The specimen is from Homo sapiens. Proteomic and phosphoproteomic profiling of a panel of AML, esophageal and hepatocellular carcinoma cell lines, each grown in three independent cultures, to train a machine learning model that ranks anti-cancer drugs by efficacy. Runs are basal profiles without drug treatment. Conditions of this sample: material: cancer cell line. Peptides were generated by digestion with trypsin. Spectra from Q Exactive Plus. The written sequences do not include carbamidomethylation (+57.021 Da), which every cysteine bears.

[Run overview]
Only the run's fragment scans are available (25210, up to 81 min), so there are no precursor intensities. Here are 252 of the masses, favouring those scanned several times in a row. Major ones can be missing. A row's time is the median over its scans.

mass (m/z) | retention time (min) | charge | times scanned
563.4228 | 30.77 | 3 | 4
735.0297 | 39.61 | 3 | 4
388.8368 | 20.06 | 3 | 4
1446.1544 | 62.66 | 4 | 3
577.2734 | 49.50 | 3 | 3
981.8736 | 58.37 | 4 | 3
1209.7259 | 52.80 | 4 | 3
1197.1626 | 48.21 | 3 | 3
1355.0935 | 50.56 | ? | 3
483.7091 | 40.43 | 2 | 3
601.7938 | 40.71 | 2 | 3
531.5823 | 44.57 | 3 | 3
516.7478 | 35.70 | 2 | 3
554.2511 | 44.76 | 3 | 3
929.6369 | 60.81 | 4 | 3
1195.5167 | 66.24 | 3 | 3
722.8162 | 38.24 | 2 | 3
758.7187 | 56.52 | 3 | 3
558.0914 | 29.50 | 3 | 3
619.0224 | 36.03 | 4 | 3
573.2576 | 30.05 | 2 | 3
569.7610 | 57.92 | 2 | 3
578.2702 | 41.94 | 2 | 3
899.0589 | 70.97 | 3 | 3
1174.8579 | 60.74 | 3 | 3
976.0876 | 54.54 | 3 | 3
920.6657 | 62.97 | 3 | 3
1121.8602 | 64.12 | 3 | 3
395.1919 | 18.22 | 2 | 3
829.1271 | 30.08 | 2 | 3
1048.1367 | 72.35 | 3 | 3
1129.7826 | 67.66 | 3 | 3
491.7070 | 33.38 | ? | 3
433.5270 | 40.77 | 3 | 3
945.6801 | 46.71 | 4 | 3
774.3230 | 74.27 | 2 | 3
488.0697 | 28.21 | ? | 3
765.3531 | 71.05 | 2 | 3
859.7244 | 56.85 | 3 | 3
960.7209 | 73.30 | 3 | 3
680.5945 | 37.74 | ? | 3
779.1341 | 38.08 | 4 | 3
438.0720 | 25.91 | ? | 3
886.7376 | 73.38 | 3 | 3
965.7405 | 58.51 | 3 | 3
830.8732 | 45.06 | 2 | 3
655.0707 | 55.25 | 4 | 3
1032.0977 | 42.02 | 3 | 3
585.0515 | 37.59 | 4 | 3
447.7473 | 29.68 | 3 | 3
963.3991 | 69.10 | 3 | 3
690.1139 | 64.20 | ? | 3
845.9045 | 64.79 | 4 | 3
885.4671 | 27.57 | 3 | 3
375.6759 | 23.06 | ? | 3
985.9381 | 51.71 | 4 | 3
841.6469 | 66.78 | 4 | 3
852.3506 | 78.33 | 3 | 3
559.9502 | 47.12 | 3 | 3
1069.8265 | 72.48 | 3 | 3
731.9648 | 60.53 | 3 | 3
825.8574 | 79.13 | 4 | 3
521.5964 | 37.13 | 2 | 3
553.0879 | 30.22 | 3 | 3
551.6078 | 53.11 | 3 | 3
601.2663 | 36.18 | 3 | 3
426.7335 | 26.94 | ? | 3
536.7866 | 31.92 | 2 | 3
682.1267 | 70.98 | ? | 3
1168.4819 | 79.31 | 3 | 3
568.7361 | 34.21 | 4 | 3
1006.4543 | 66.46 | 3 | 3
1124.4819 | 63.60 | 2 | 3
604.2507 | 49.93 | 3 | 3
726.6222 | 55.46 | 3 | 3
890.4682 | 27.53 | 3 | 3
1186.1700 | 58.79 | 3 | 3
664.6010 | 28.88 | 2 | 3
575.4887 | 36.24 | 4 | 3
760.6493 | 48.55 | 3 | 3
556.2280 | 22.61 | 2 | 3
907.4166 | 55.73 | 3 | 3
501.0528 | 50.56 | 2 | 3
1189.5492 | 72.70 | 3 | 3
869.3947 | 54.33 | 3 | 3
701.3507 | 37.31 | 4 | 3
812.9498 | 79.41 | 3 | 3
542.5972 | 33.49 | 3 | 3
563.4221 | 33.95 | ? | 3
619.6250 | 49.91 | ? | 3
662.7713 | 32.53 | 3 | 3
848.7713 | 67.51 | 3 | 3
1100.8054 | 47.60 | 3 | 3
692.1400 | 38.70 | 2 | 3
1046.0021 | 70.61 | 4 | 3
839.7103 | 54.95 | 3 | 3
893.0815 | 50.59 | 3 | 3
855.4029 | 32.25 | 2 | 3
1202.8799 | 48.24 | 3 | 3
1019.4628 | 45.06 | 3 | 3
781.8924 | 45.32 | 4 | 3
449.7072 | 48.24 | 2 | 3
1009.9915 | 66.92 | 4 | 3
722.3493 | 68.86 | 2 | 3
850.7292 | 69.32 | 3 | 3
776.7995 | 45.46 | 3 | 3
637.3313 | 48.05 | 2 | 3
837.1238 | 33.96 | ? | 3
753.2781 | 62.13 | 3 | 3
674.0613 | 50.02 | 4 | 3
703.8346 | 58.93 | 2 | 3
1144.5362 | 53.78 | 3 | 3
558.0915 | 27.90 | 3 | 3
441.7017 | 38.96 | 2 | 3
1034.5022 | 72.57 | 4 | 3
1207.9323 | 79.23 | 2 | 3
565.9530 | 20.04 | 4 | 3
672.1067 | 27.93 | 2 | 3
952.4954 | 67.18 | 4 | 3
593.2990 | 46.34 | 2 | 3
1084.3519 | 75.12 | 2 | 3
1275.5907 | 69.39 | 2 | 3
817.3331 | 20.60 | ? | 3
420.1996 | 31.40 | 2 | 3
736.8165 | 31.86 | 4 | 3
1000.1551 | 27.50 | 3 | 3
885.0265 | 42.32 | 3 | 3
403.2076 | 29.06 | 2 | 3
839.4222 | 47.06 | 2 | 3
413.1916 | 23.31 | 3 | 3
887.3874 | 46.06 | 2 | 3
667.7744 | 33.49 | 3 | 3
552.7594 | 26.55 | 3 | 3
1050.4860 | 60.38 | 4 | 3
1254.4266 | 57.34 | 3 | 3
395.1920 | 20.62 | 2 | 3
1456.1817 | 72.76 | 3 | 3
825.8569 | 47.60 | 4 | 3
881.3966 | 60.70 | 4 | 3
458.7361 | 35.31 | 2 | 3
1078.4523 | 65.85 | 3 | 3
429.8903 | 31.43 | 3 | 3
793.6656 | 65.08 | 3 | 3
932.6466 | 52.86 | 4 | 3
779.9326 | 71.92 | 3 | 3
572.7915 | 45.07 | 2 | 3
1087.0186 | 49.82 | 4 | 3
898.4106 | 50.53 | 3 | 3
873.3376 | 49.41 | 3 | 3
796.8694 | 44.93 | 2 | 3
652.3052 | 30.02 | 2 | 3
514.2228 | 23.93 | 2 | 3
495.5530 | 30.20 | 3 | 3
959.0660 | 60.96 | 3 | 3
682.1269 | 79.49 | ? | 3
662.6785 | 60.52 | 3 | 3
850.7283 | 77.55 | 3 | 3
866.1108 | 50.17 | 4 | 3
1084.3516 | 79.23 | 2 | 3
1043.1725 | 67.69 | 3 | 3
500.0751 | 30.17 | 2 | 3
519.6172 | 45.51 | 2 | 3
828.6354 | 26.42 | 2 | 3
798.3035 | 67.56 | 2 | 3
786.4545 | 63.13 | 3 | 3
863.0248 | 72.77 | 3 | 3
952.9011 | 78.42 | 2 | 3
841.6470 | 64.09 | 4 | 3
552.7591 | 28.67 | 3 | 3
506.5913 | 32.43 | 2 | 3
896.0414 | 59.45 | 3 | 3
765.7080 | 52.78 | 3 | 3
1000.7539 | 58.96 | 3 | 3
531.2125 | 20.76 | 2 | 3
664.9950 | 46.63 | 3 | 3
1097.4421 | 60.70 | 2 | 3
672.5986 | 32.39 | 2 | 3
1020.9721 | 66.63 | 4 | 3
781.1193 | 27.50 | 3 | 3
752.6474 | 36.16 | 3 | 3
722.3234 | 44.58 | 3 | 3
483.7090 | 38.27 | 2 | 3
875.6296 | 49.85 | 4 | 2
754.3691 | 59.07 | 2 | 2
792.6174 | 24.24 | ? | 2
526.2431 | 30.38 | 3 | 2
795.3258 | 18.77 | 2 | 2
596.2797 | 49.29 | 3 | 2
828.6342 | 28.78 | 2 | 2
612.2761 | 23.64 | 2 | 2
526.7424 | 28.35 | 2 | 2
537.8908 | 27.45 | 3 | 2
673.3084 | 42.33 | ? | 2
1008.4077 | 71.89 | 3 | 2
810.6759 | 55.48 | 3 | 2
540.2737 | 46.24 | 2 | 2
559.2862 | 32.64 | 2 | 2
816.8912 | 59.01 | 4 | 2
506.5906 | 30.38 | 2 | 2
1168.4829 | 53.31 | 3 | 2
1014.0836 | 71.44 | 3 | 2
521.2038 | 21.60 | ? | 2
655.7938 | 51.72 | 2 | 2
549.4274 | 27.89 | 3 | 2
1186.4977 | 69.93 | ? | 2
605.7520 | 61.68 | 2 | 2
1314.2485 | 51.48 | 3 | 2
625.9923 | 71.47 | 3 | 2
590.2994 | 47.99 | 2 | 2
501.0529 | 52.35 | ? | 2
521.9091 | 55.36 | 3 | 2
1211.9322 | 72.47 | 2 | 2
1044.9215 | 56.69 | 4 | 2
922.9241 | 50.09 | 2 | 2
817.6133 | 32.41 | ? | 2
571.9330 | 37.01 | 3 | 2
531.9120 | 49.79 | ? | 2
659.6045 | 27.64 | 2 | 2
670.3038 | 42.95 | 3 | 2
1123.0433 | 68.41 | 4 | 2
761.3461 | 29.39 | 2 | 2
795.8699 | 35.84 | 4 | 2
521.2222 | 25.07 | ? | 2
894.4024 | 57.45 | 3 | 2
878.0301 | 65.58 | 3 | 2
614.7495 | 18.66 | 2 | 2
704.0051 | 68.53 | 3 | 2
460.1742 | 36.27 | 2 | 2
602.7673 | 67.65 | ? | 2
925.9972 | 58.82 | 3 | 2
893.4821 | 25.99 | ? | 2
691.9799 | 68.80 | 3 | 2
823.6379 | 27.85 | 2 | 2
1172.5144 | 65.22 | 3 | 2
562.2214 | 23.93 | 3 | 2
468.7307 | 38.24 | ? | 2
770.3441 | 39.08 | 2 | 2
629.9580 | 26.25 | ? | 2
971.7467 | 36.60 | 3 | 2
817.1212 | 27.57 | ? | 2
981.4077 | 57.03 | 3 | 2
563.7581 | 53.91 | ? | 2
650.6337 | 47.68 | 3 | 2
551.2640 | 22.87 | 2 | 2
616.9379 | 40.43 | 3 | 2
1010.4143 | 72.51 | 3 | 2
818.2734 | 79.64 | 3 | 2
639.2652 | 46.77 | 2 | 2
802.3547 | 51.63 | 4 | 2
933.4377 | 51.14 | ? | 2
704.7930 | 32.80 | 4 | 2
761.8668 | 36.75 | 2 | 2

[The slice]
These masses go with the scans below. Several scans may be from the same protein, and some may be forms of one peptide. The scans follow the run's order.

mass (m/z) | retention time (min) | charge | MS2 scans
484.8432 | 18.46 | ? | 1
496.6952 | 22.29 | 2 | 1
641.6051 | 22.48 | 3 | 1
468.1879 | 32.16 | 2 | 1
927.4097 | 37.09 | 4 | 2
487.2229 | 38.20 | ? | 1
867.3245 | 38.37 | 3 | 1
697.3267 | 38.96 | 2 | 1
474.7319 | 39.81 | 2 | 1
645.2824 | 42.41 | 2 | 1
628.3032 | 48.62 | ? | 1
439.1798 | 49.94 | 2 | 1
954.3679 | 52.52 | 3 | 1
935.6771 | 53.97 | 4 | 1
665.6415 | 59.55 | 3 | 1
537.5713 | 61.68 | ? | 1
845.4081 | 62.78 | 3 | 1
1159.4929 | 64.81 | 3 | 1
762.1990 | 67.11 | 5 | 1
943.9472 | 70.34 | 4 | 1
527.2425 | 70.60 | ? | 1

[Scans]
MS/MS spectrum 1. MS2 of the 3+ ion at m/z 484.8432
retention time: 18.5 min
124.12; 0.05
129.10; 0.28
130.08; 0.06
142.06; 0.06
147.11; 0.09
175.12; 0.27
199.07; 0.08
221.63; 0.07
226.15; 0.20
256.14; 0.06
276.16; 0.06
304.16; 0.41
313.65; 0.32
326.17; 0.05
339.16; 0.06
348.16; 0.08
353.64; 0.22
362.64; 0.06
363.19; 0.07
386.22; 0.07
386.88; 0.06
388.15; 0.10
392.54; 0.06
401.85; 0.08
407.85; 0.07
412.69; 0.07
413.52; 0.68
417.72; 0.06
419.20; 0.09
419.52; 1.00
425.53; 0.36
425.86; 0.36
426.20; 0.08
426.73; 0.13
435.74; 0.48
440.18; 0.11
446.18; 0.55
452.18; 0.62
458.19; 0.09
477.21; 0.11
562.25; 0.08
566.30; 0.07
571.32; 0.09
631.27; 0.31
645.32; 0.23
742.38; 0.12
Likeliest peptide: ERRS[+79.9663]DS[+79.9663]EEER, very high
Fragment assignments:
y1 175.12
b3^2+ 221.63
b4-H3PO4^2+ 256.14
y2 304.16
b5-H3PO4^2+ 313.65
b5-H2O^2+ 353.64
b5^2+ 362.64
prec-H3PO4^3+ 452.18
y4 562.25
y5-H3PO4 631.27

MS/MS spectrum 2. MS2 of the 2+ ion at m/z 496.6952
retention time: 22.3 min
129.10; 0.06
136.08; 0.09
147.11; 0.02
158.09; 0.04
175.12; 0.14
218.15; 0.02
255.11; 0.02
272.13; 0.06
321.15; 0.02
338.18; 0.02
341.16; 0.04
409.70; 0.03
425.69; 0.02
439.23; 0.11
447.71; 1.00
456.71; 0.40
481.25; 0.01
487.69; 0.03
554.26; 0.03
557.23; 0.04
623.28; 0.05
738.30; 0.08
Likeliest peptide: RDS[+79.9663]DTYR, very high
Fragment assignments:
imm. Y 136.08
y1-NH3 158.09
y1 175.12
b2-NH3 255.11
b2 272.13
y2-NH3 321.15
y2 338.18
b3-H3PO4 341.16
y3 439.23
prec-H3PO4^2+ 447.71
prec-H2O^2+ 487.69
y4 554.26
b5-H3PO4 557.23
y5-H3PO4 623.28
y6-H3PO4 738.30

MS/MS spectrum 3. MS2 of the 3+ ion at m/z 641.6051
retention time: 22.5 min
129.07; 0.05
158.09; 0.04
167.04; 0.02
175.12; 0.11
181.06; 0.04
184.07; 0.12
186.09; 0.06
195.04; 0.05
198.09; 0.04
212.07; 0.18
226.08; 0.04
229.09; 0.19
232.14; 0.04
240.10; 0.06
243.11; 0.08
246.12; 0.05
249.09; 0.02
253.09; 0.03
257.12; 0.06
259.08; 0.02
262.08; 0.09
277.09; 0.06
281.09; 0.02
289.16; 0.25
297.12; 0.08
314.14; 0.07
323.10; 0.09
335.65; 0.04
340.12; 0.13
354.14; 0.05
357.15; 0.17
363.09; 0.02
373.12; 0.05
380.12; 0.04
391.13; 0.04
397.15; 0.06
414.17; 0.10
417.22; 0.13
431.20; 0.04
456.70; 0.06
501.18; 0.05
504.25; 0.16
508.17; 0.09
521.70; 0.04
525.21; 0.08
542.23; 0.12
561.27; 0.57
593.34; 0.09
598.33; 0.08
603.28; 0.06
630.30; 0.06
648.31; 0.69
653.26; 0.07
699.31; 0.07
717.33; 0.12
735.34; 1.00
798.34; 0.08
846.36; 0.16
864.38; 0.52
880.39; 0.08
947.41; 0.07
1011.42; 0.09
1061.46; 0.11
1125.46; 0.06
Likeliest peptide: NNQGQQQNM[+15.9949]ESSGSQGGR, very high
Fragment assignments:
y1-NH3 158.09
y1 175.12
int QG 186.09
b2-NH3 212.07
b2 229.09
y2 232.14
int NQ 243.11
int M[+15.9949]E-CO 249.09
int QQ 257.12
int M[+15.9949]E-H2O 259.08
int NM[+15.9949] 262.08
int M[+15.9949]E 277.09
y3 289.16
int QGQ 314.14
b3-NH3 340.12
b3 357.15
int NM[+15.9949]E-H2O 373.12
int NM[+15.9949]E 391.13
b4-NH3 397.15
b4 414.17
y4 417.22
y5 504.25
b5-NH3 525.21
b5 542.23
y6 561.27
y7-H2O 630.30
y7 648.31
b6-NH3 653.26
y8-H2O 717.33
y8 735.34
b7 798.34
y9-H2O 846.36
y9 864.38
y10-CH4SO 947.41
y10 1011.42
y11-CH4SO 1061.46
y11 1125.46

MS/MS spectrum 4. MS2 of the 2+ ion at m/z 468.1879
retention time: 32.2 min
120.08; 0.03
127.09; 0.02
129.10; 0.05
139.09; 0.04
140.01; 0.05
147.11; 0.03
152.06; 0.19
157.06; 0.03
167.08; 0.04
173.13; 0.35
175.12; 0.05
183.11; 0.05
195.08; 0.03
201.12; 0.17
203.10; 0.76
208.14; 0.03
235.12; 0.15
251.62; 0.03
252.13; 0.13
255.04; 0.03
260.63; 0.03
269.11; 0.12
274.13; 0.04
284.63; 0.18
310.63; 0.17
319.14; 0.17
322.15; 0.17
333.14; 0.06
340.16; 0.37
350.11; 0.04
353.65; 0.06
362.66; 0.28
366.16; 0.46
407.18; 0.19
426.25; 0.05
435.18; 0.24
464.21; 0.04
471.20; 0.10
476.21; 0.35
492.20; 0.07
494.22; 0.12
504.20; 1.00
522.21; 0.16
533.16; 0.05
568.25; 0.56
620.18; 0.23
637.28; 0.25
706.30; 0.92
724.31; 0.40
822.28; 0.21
Likeliest peptide: ISS[+79.9663]PMHPS, very high
Fragment assignments:
a2 173.13
b2-H2O 183.11
b2 201.12
y2 203.10
int HP 235.12
int SS[+79.9663] 255.04
int MH 269.11
y5^2+ 284.63
y6-H3PO4^2+ 319.14
y3-H2O 322.15
y3 340.16
b3-H2O 350.11
y7-H3PO4^2+ 362.66
int PMH 366.16
y4 471.20
int S[+79.9663]PMH 533.16
y5 568.25
y6-H3PO4 637.28
y7-H3PO4 724.31
y7 822.28

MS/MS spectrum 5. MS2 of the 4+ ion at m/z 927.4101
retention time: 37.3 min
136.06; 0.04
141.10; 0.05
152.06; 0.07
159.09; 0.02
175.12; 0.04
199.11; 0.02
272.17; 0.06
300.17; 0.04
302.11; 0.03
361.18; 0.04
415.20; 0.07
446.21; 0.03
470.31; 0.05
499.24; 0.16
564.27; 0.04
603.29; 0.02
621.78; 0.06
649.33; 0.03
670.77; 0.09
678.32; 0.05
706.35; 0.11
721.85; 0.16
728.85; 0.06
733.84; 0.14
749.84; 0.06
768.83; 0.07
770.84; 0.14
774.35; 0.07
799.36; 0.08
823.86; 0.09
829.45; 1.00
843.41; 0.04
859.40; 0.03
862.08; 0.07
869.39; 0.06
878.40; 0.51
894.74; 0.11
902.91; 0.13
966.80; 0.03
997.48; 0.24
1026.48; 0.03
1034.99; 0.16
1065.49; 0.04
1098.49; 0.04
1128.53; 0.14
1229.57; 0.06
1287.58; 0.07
Likeliest peptide: IWDPTPSHTPAGAATPGRGDT[+79.9663]PGHAT[+79.9663]PGHGGATSSAR, low / IWDPTPSHTPAGAAT[+79.9663]PGRGDTPGHAT[+79.9663]PGHGGATSSAR, very low / IWDPT[+79.9663]PSHTPAGAATPGRGDTPGHAT[+79.9663]PGHGGATSSAR, very low / IWDPTPSHT[+79.9663]PAGAATPGRGDTPGHAT[+79.9663]PGHGGATSSAR, very low
Fragment assignments (top candidate):
imm. W 159.09
y1 175.12
a2 272.17
b2 300.17
b3 415.20
y11^2+ 499.24
y7 649.33
y8 706.35
y16-H3PO4^2+ 721.85
y16^2+ 770.84
b23^3+ 774.35
y34^4+ 823.86
y9 843.41
prec-H3PO4^4+ 902.91
y11 997.48
b21-H3PO4^2+ 1034.99
y28-H3PO4^2+ 1287.58

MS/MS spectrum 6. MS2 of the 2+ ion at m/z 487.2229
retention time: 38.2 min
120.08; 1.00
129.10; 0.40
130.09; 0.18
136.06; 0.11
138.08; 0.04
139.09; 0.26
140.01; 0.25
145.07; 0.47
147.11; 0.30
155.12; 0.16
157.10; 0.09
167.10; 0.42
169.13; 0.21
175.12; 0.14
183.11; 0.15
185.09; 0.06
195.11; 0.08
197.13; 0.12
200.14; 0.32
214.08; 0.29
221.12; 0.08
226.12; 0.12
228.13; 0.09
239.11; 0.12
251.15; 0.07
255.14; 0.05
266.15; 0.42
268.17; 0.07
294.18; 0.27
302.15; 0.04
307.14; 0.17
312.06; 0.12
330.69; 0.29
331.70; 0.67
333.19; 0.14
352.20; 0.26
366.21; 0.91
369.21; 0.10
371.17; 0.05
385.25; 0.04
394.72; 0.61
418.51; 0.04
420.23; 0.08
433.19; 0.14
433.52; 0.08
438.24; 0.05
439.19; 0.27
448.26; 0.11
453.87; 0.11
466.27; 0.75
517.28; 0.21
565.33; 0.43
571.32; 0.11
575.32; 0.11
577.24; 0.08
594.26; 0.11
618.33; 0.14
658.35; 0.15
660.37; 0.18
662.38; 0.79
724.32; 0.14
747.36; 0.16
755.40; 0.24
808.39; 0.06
Likeliest peptide: SGS[+79.9663]PVATFK, very high
Fragment assignments:
imm. F 120.08
y1-H2O 129.10
y1-NH3 130.09
y1 147.11
int PV-CO 169.13
int PV 197.13
b3-H3PO4 214.08
int PVA 268.17
y2 294.18
b3 312.06
y6^2+ 331.70
y7-H3PO4^2+ 366.21
int PVAT 369.21
y8-H3PO4^2+ 394.72
prec-H3PO4^2+ 438.24
y4-H2O 448.26
y4 466.27
y5 565.33
y6 662.38

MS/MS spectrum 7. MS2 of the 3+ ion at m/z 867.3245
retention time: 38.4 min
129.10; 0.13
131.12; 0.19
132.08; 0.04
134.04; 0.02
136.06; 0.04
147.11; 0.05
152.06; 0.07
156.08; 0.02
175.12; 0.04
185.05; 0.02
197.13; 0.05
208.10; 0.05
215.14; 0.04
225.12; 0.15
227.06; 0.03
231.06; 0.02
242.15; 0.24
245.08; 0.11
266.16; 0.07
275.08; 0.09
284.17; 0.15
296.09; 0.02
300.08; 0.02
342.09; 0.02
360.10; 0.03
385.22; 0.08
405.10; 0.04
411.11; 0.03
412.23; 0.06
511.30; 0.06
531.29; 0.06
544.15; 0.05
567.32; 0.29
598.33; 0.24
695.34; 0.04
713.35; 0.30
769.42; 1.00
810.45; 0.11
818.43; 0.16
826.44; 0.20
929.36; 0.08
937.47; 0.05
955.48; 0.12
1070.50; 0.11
Likeliest peptide: LQNCEDEDS[+79.9663]DEDDELDSVQHK, very high
Fragment assignments:
y1-H2O 129.10
y1 147.11
b2-NH3 225.12
b2 242.15
y2-H2O 266.16
y2 284.17
int DED-H2O 342.09
int DED 360.10
int CED 405.10
y3 412.23
y4 511.30
y5 598.33
y6-H2O 695.34
y6 713.35
y7 826.44
y16-H3PO4^2+ 929.36
y8-H2O 937.47
y8 955.48
y9 1070.50

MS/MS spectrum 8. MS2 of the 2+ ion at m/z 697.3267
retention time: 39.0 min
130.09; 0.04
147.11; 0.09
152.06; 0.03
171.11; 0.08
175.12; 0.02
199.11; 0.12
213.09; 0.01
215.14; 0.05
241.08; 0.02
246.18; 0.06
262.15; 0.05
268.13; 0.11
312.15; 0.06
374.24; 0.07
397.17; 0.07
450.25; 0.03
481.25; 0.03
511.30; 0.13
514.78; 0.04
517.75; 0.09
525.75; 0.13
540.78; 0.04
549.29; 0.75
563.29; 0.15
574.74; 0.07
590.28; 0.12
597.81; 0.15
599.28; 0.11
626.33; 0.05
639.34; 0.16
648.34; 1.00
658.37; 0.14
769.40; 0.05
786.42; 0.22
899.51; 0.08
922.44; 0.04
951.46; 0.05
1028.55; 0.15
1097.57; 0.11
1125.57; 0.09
Likeliest peptide: TPS[+79.9663]EIQFHQVK, very high
Fragment assignments:
y1-NH3 130.09
y1 147.11
a2 171.11
b2 199.11
y2 246.18
b3-H3PO4 268.13
y3 374.24
b4-H3PO4 397.17
y7^2+ 450.25
y4 511.30
y8^2+ 514.78
b9-H3PO4^2+ 525.75
y9-H3PO4^2+ 549.29
b9^2+ 574.74
y10-H3PO4^2+ 597.81
prec-H3PO4^2+ 648.34
y5 658.37
y6-NH3 769.40
y6 786.42
y7 899.51
b8-H3PO4 922.44
y8 1028.55
y9-H3PO4 1097.57

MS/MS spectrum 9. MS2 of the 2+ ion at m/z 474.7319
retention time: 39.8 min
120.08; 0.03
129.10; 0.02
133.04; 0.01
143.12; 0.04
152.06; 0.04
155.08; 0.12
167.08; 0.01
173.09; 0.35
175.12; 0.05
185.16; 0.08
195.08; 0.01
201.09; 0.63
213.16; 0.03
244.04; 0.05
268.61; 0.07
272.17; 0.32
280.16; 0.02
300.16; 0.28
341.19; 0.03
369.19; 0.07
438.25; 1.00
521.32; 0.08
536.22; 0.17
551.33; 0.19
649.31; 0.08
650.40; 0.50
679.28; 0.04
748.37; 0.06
Likeliest peptide: no confident match

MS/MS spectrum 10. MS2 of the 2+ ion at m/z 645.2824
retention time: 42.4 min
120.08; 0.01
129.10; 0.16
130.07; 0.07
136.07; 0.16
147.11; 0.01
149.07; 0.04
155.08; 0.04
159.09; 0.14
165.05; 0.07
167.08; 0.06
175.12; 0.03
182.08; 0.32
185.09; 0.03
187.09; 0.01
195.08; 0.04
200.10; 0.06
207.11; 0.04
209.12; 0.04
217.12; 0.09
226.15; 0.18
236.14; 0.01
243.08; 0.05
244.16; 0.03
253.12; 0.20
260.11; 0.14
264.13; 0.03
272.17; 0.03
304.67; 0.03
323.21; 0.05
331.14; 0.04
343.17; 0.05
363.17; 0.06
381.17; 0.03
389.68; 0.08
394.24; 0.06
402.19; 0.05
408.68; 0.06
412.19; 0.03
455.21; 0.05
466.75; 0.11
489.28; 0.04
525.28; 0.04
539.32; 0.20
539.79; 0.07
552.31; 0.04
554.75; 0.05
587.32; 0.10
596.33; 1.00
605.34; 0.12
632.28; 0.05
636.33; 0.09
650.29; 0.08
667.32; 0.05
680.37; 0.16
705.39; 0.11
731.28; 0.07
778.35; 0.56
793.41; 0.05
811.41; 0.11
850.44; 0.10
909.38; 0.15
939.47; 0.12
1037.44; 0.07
Likeliest peptide: KPS[+79.9663]VSAQMQAY, high / KPSVS[+79.9663]AQMQAY, very low
Fragment assignments (top candidate):
imm. Y 136.07
y1 182.08
b2 226.15
y2 253.12
int AQM 331.14
y3-H2O 363.17
y3 381.17
b7^2+ 389.68
b4-H3PO4 394.24
b6-H3PO4 552.31
b10^2+ 554.75
b6-H2O 632.28
b6 650.29
b7-H3PO4 680.37
b7 778.35
b8-H3PO4 811.41
b8 909.38
b9-H3PO4 939.47
b9 1037.44

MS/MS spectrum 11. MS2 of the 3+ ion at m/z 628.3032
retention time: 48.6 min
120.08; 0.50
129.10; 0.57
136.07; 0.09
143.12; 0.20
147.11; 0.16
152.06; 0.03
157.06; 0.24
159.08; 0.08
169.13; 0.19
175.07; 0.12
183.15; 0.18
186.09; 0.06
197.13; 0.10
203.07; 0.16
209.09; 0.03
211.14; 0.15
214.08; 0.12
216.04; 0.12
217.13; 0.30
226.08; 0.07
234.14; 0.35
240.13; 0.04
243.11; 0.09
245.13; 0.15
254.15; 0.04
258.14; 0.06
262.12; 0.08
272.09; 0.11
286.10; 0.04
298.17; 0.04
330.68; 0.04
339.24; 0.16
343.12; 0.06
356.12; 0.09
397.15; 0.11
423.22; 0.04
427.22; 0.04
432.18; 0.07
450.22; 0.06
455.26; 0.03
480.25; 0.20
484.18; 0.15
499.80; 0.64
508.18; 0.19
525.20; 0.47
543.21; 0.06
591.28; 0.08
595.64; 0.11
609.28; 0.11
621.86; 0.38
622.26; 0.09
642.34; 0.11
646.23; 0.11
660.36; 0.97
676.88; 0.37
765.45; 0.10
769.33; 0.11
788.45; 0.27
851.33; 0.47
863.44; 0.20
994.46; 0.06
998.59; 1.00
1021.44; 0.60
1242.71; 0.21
Likeliest peptide: SSGS[+79.9663]NQPFPIKPLSESK, low / S[+79.9663]SGSNQPFPIKPLSESK, very low / SS[+79.9663]GSNQPFPIKPLSESK, very low
Fragment assignments (top candidate):
imm. F 120.08
y1-H2O 129.10
y1 147.11
b2-H2O 157.06
b2 175.07
int PI-CO 183.15
int PI 211.14
b3-H2O 214.08
int PF-CO 217.13
y2 234.14
int NQ 243.11
int PF 245.13
int PLS 298.17
y6^2+ 330.68
int PIK 339.24
int PLSE 427.22
y4 450.22
int PFPI 455.26
y9^2+ 499.80
b6-H3PO4 543.21
prec-H3PO4^3+ 595.64
y11^2+ 621.86
y6-H2O 642.34
y6 660.36
y12-H2O^2+ 676.88
y7 788.45
y9 998.59
y11 1242.71

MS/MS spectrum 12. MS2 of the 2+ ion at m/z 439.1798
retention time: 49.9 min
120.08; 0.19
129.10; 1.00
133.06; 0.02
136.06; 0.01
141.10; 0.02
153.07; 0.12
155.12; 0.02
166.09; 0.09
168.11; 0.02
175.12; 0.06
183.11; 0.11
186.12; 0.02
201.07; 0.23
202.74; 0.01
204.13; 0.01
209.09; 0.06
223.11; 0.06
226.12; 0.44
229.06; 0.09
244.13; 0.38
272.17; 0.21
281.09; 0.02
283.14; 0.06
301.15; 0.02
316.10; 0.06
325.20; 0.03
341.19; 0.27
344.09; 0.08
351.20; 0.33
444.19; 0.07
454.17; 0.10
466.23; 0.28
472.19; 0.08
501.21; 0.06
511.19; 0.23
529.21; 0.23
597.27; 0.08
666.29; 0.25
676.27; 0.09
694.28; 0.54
Likeliest peptide: LS[+79.9663]MDKGF, very high
Fragment assignments:
imm. F 120.08
y1 166.09
b2-H3PO4 183.11
y2 223.11
b2 281.09
int DKG 301.15
y3 351.20
y4 466.23
y5 597.27
y6-H3PO4 666.29

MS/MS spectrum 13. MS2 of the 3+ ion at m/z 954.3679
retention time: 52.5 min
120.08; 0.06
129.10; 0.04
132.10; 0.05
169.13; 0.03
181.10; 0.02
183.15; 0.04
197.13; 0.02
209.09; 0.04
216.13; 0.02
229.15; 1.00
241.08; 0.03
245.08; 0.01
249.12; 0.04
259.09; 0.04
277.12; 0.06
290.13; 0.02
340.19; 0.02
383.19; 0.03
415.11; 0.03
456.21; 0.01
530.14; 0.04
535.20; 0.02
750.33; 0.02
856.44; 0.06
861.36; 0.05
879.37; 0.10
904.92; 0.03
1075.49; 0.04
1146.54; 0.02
Likeliest peptide: FEEESKEPVADEEEEDS[+79.9663]DDDVEPI, high
Fragment assignments:
imm. F 120.08
y1 132.10
int PV-CO 169.13
int PV 197.13
int SK 216.13
y2 229.15
int EE-H2O 241.08
int DE 245.08
a2 249.12
int EE 259.09
b2 277.12
y3-H2O 340.19
int PVAD 383.19
b4 535.20
b6 750.33
b7-H2O 861.36
b7 879.37
b9 1075.49
b10 1146.54

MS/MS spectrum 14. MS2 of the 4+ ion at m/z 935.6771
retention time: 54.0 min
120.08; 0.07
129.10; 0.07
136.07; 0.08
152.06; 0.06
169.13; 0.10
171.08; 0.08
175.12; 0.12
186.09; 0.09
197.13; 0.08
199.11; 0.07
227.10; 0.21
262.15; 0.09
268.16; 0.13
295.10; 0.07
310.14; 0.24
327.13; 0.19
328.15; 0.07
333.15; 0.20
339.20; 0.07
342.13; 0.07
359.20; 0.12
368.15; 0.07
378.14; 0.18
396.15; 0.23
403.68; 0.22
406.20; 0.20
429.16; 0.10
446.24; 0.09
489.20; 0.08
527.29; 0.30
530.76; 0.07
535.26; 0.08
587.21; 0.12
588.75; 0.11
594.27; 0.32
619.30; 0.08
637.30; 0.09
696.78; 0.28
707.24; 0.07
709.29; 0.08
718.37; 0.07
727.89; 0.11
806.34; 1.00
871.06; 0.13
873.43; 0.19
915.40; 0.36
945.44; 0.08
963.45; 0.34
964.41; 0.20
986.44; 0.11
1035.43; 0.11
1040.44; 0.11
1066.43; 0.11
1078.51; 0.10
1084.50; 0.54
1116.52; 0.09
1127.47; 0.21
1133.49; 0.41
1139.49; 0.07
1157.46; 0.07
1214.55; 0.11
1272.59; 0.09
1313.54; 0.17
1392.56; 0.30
Likeliest peptide: KLT[+79.9663]VDTPGAPETLAPVAAPEEDKDS[+79.9663]EAEVEVESR, low / KLTVDT[+79.9663]PGAPETLAPVAAPEEDKDS[+79.9663]EAEVEVESR, very low
Fragment assignments (top candidate):
y1 175.12
y2 262.15
int APV 268.16
int APVA 339.20
b10^2+ 530.76
y5 619.30
b5 637.30
y6 718.37
y16-H3PO4^2+ 915.40
b9-H2O 945.44
b9 963.45
y18-H3PO4^2+ 986.44
y18^2+ 1035.43
y20-H3PO4^2+ 1084.50
y10-H3PO4 1116.52
y20^2+ 1133.49
b12-H2O 1272.59

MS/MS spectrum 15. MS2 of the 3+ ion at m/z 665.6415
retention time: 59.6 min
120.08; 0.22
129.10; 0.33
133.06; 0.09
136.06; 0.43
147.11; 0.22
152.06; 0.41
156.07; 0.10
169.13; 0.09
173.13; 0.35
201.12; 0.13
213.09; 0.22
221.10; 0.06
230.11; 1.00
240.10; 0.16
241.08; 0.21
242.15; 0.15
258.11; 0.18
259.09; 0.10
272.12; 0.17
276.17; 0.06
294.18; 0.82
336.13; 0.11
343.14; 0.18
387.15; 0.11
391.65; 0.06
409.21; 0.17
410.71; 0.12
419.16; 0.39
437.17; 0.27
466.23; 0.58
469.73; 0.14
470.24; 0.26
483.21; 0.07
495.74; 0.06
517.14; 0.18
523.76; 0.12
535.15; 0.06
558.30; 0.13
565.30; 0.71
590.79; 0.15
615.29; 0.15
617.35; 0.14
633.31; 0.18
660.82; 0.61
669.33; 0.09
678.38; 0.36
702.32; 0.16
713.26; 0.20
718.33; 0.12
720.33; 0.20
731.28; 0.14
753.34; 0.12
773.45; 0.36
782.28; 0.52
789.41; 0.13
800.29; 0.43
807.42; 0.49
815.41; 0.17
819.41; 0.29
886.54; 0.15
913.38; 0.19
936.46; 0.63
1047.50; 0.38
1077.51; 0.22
Likeliest peptide: ES[+79.9663]HTPVSIQEEIVGDFK, low / ESHT[+79.9663]PVSIQEEIVGDFK, low
Fragment assignments (top candidate):
imm. F 120.08
y1-H2O 129.10
y1 147.11
int SI-CO 173.13
int SI 201.12
int QE-CO 230.11
int QE-H2O 240.10
int EE-H2O 241.08
int IQ 242.15
int QE 258.11
int EE 259.09
int VGD 272.12
y2-H2O 276.17
y2 294.18
b3-H3PO4 336.13
int QEE 387.15
y3 409.21
b4-H3PO4 437.17
y4 466.23
b4-H2O 517.14
y9-H2O^2+ 523.76
b4 535.15
y5 565.30
b6-H3PO4 633.31
y6 678.38
b6-H2O 713.26
b7-H3PO4 720.33
b6 731.28
y7-H2O 789.41
b7-H2O 800.29
y7 807.42
b8-H2O 913.38
y8 936.46
y9-NH3 1047.50

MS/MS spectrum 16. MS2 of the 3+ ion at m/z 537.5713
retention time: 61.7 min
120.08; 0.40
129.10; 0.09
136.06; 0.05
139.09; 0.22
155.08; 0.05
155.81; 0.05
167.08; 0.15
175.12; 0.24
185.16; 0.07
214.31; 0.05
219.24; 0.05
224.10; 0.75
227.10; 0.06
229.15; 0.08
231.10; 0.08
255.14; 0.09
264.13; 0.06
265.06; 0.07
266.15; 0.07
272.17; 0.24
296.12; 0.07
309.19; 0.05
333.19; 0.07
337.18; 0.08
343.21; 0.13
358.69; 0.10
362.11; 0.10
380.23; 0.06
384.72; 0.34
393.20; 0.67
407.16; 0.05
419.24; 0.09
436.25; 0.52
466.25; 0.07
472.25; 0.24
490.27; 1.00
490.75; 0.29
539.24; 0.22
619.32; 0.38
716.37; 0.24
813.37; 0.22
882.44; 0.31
Likeliest peptide: S[+79.9663]PGLVPPS[+79.9663]PEFAPR, very high
Fragment assignments:
imm. F 120.08
int PG 155.08
b2-H3PO4 167.08
y1 175.12
b3-H3PO4 224.10
int PE 227.10
y2-NH3 255.14
b2 265.06
y2 272.17
b4-H3PO4 337.18
y3 343.21
y6^2+ 358.69
int PPS[+79.9663] 362.11
y7-H3PO4^2+ 393.20
b5-H3PO4 436.25
y9^2+ 539.24
y5 619.32
y6 716.37
y8-H3PO4 882.44

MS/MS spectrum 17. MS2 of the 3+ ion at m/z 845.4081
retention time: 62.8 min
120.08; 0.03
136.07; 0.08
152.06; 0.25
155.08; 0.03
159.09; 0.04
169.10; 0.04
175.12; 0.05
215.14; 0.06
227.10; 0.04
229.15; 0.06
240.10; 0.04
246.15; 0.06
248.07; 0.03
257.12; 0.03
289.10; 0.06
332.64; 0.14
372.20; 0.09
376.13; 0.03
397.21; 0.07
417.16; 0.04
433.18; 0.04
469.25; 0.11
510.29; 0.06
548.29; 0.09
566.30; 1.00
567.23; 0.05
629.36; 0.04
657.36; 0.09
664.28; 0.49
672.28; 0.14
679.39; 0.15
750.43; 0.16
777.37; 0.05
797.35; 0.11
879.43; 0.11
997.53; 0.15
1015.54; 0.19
Likeliest peptide: FPEGLITGSLPASCQQALPPGS[+79.9663]AR, high
Fragment assignments:
imm. F 120.08
int PG 155.08
int PA 169.10
y1 175.12
int IT 215.14
int PE 227.10
y2 246.15
int SC 248.07
int QQ 257.12
int CQ 289.10
y6^2+ 332.64
y4-H3PO4 372.20
int SCQ 376.13
int PEGL 397.21
int CQQ 417.16
y5-H3PO4 469.25
int PEGLI 510.29
y6-H3PO4 566.30
y5 567.23
a6 629.36
b6 657.36
y6 664.28
int PASCQQ 672.28
y7-H3PO4 679.39
y8-H3PO4 750.43
y7 777.37
b10-H2O 997.53
b10 1015.54

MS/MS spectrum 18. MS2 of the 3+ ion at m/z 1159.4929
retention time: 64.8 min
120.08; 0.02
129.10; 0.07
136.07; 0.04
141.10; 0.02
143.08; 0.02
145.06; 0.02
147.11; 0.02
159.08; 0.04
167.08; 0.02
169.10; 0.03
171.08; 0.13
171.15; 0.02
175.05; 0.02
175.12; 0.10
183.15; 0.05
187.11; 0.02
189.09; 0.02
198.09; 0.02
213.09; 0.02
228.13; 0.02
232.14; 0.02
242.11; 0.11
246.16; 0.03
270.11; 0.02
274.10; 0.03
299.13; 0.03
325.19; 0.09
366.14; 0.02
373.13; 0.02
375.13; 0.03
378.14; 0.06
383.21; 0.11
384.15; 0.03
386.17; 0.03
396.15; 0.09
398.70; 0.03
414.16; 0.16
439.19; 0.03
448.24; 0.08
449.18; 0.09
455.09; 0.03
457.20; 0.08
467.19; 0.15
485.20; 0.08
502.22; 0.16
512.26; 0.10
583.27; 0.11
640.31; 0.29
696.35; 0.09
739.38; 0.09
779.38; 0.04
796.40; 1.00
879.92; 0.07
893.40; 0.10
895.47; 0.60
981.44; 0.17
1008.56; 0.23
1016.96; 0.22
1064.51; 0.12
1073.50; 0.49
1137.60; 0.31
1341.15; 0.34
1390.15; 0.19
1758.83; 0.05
Likeliest peptide: TSAGNAPLNEEINIAS[+79.9663]S[+79.9663]DS[+79.9663]EVEIVGVQEHAR, moderate
Fragment assignments:
int AP-CO 141.10
int AP 169.10
b2-H2O 171.08
y1 175.12
b2 189.09
int LN 228.13
b3-H2O 242.11
y2 246.16
b4-H2O 299.13
int PLN 325.19
int NEE 373.13
y3 383.21
y7^2+ 398.70
b5-NH3 414.16
y8^2+ 448.24
b6-NH3 485.20
b6 502.22
y4 512.26
int PLNEE 583.27
y5 640.31
y6 739.38
y7-NH3 779.38
y7 796.40
y8 895.47
y9 1008.56
y10 1137.60

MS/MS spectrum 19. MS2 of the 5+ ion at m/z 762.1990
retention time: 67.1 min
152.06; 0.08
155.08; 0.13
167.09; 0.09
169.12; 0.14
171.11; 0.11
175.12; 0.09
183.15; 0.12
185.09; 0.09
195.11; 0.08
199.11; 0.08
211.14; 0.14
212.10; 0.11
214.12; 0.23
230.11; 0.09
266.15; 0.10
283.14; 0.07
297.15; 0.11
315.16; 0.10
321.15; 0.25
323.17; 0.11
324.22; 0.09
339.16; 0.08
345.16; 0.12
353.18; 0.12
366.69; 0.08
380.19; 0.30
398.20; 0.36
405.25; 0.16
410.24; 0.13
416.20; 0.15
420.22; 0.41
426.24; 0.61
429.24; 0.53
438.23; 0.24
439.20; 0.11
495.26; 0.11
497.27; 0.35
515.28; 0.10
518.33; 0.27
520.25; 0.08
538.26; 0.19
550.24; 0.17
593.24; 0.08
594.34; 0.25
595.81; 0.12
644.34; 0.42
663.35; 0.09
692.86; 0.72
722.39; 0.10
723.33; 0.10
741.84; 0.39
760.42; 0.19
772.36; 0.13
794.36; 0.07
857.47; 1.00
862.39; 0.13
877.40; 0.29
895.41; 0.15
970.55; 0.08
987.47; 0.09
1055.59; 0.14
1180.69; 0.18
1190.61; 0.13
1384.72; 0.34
Likeliest peptide: not identified

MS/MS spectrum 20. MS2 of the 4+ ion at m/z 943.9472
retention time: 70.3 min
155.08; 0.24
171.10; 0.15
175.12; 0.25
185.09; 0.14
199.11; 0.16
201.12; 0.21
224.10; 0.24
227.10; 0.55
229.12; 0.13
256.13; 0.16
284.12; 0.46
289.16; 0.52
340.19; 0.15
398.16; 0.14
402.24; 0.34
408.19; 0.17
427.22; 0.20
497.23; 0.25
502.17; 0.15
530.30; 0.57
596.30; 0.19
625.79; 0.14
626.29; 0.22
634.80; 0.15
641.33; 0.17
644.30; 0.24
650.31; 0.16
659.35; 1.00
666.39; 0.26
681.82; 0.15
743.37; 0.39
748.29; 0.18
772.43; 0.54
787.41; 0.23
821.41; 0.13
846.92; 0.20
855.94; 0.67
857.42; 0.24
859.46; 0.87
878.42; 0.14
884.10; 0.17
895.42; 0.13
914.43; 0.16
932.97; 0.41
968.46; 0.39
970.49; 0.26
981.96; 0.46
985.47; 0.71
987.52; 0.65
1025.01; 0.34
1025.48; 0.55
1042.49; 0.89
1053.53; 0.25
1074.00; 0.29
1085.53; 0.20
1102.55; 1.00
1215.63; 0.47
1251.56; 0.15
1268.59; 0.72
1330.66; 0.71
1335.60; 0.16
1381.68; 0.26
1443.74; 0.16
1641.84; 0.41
Likeliest peptide: FPGDQVVNGAGPELSTGPSPGS[+79.9663]PTLDIDQSIEQLNR, very high
Fragment assignments:
int PG 155.08
y1 175.12
int PS 185.09
int PT 199.11
int LS 201.12
int PE 227.10
int LD 229.12
int TGP 256.13
int GPE 284.12
y2 289.16
int PEL 340.19
int PGDQ 398.16
y3 402.24
int PELS 427.22
int PGDQV 497.23
y4 530.30
int PGDQVV 596.30
y5-H2O 641.33
b6 644.30
y5 659.35
b7 743.37
y6 772.43
y15-H3PO4^2+ 855.94
b8 857.42
y7 859.46
b9 914.43
y17-H3PO4^2+ 932.97
y8-NH3 970.49
y17^2+ 981.96
b10 985.47
y8 987.52
y19-H3PO4^2+ 1025.01
y18^2+ 1025.48
b11 1042.49
y20-H3PO4^2+ 1053.53
y19^2+ 1074.00
y9-NH3 1085.53
y9 1102.55
y10 1215.63
b13-NH3 1251.56
b13 1268.59
y11 1330.66
b14 1381.68
y12 1443.74
y14 1641.84

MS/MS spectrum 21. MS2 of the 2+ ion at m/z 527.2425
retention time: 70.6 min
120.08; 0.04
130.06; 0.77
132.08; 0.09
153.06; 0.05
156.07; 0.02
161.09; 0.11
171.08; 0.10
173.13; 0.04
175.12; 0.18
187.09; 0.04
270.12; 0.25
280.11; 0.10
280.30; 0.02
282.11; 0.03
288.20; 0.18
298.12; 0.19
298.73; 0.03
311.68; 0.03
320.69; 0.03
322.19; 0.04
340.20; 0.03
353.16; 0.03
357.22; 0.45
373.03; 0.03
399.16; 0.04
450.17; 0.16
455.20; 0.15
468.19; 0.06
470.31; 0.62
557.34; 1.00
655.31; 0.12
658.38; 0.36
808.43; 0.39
Likeliest peptide: [-17.0265]-QWTSLS[+79.9663]LR, very high
Fragment assignments:
y1 175.12
a2 270.12
b2-H2O 280.11
y2 288.20
b2 298.12
y3-H3PO4 357.22
b3 399.16
y3 455.20
b4-H2O 468.19
y4-H3PO4 470.31
y5-H3PO4 557.34
y5 655.31
y6-H3PO4 658.38

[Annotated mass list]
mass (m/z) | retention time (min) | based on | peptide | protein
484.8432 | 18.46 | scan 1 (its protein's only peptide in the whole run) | ERRS[+79.9663]DS[+79.9663]EEER | CACTIN (rests on one peptide)
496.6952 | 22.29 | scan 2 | RDS[+79.9663]DTYR | CLK3
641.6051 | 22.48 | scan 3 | NNQGQQQNM[+15.9949]ESSGSQGGR | TAF15
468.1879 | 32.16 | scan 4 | ISS[+79.9663]PMHPS | SUPT5H
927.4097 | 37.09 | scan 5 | IWDPTPSHTPAGAATPGRGDT[+79.9663]PGHAT[+79.9663]PGHGGATSSAR (site uncertain) | SF3B1
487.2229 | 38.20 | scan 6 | SGS[+79.9663]PVATFK | GRWD1
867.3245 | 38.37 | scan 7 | LQNCEDEDS[+79.9663]DEDDELDSVQHK | STRN4
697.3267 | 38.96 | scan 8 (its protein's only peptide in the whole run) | TPS[+79.9663]EIQFHQVK | MAP4K2 (rests on one peptide)
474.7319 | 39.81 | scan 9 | not assigned | -
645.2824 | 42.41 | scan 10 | KPS[+79.9663]VSAQMQAY (site uncertain) | TNS3
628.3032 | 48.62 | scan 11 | SSGS[+79.9663]NQPFPIKPLSESK (site uncertain) | ZDHHC20
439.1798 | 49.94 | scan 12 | LS[+79.9663]MDKGF | PFKL
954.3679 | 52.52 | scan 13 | FEEESKEPVADEEEEDS[+79.9663]DDDVEPI | CLNS1A
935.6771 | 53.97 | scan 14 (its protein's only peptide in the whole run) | KLT[+79.9663]VDTPGAPETLAPVAAPEEDKDS[+79.9663]EAEVEVESR (site uncertain) | SKI (rests on one peptide)
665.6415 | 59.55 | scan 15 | ES[+79.9663]HTPVSIQEEIVGDFK (site uncertain) | BPTF
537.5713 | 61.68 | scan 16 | S[+79.9663]PGLVPPS[+79.9663]PEFAPR | ZNF768
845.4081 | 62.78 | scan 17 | FPEGLITGSLPASCQQALPPGS[+79.9663]AR | CEP41
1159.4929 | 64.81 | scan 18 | TSAGNAPLNEEINIAS[+79.9663]S[+79.9663]DS[+79.9663]EVEIVGVQEHAR (uncertain) | ARK2N, if the peptide is right
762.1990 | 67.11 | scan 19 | not assigned | -
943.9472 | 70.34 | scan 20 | FPGDQVVNGAGPELSTGPSPGS[+79.9663]PTLDIDQSIEQLNR | TNS3
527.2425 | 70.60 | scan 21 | [-17.0265]-QWTSLS[+79.9663]LR | LIMA1

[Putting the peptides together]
- Scans 10 and 20: 2 peptides of Tensin-3 (TNS3, Q68CZ2). These scans cover residues 569-579 and 669-704 of its 1445 residues.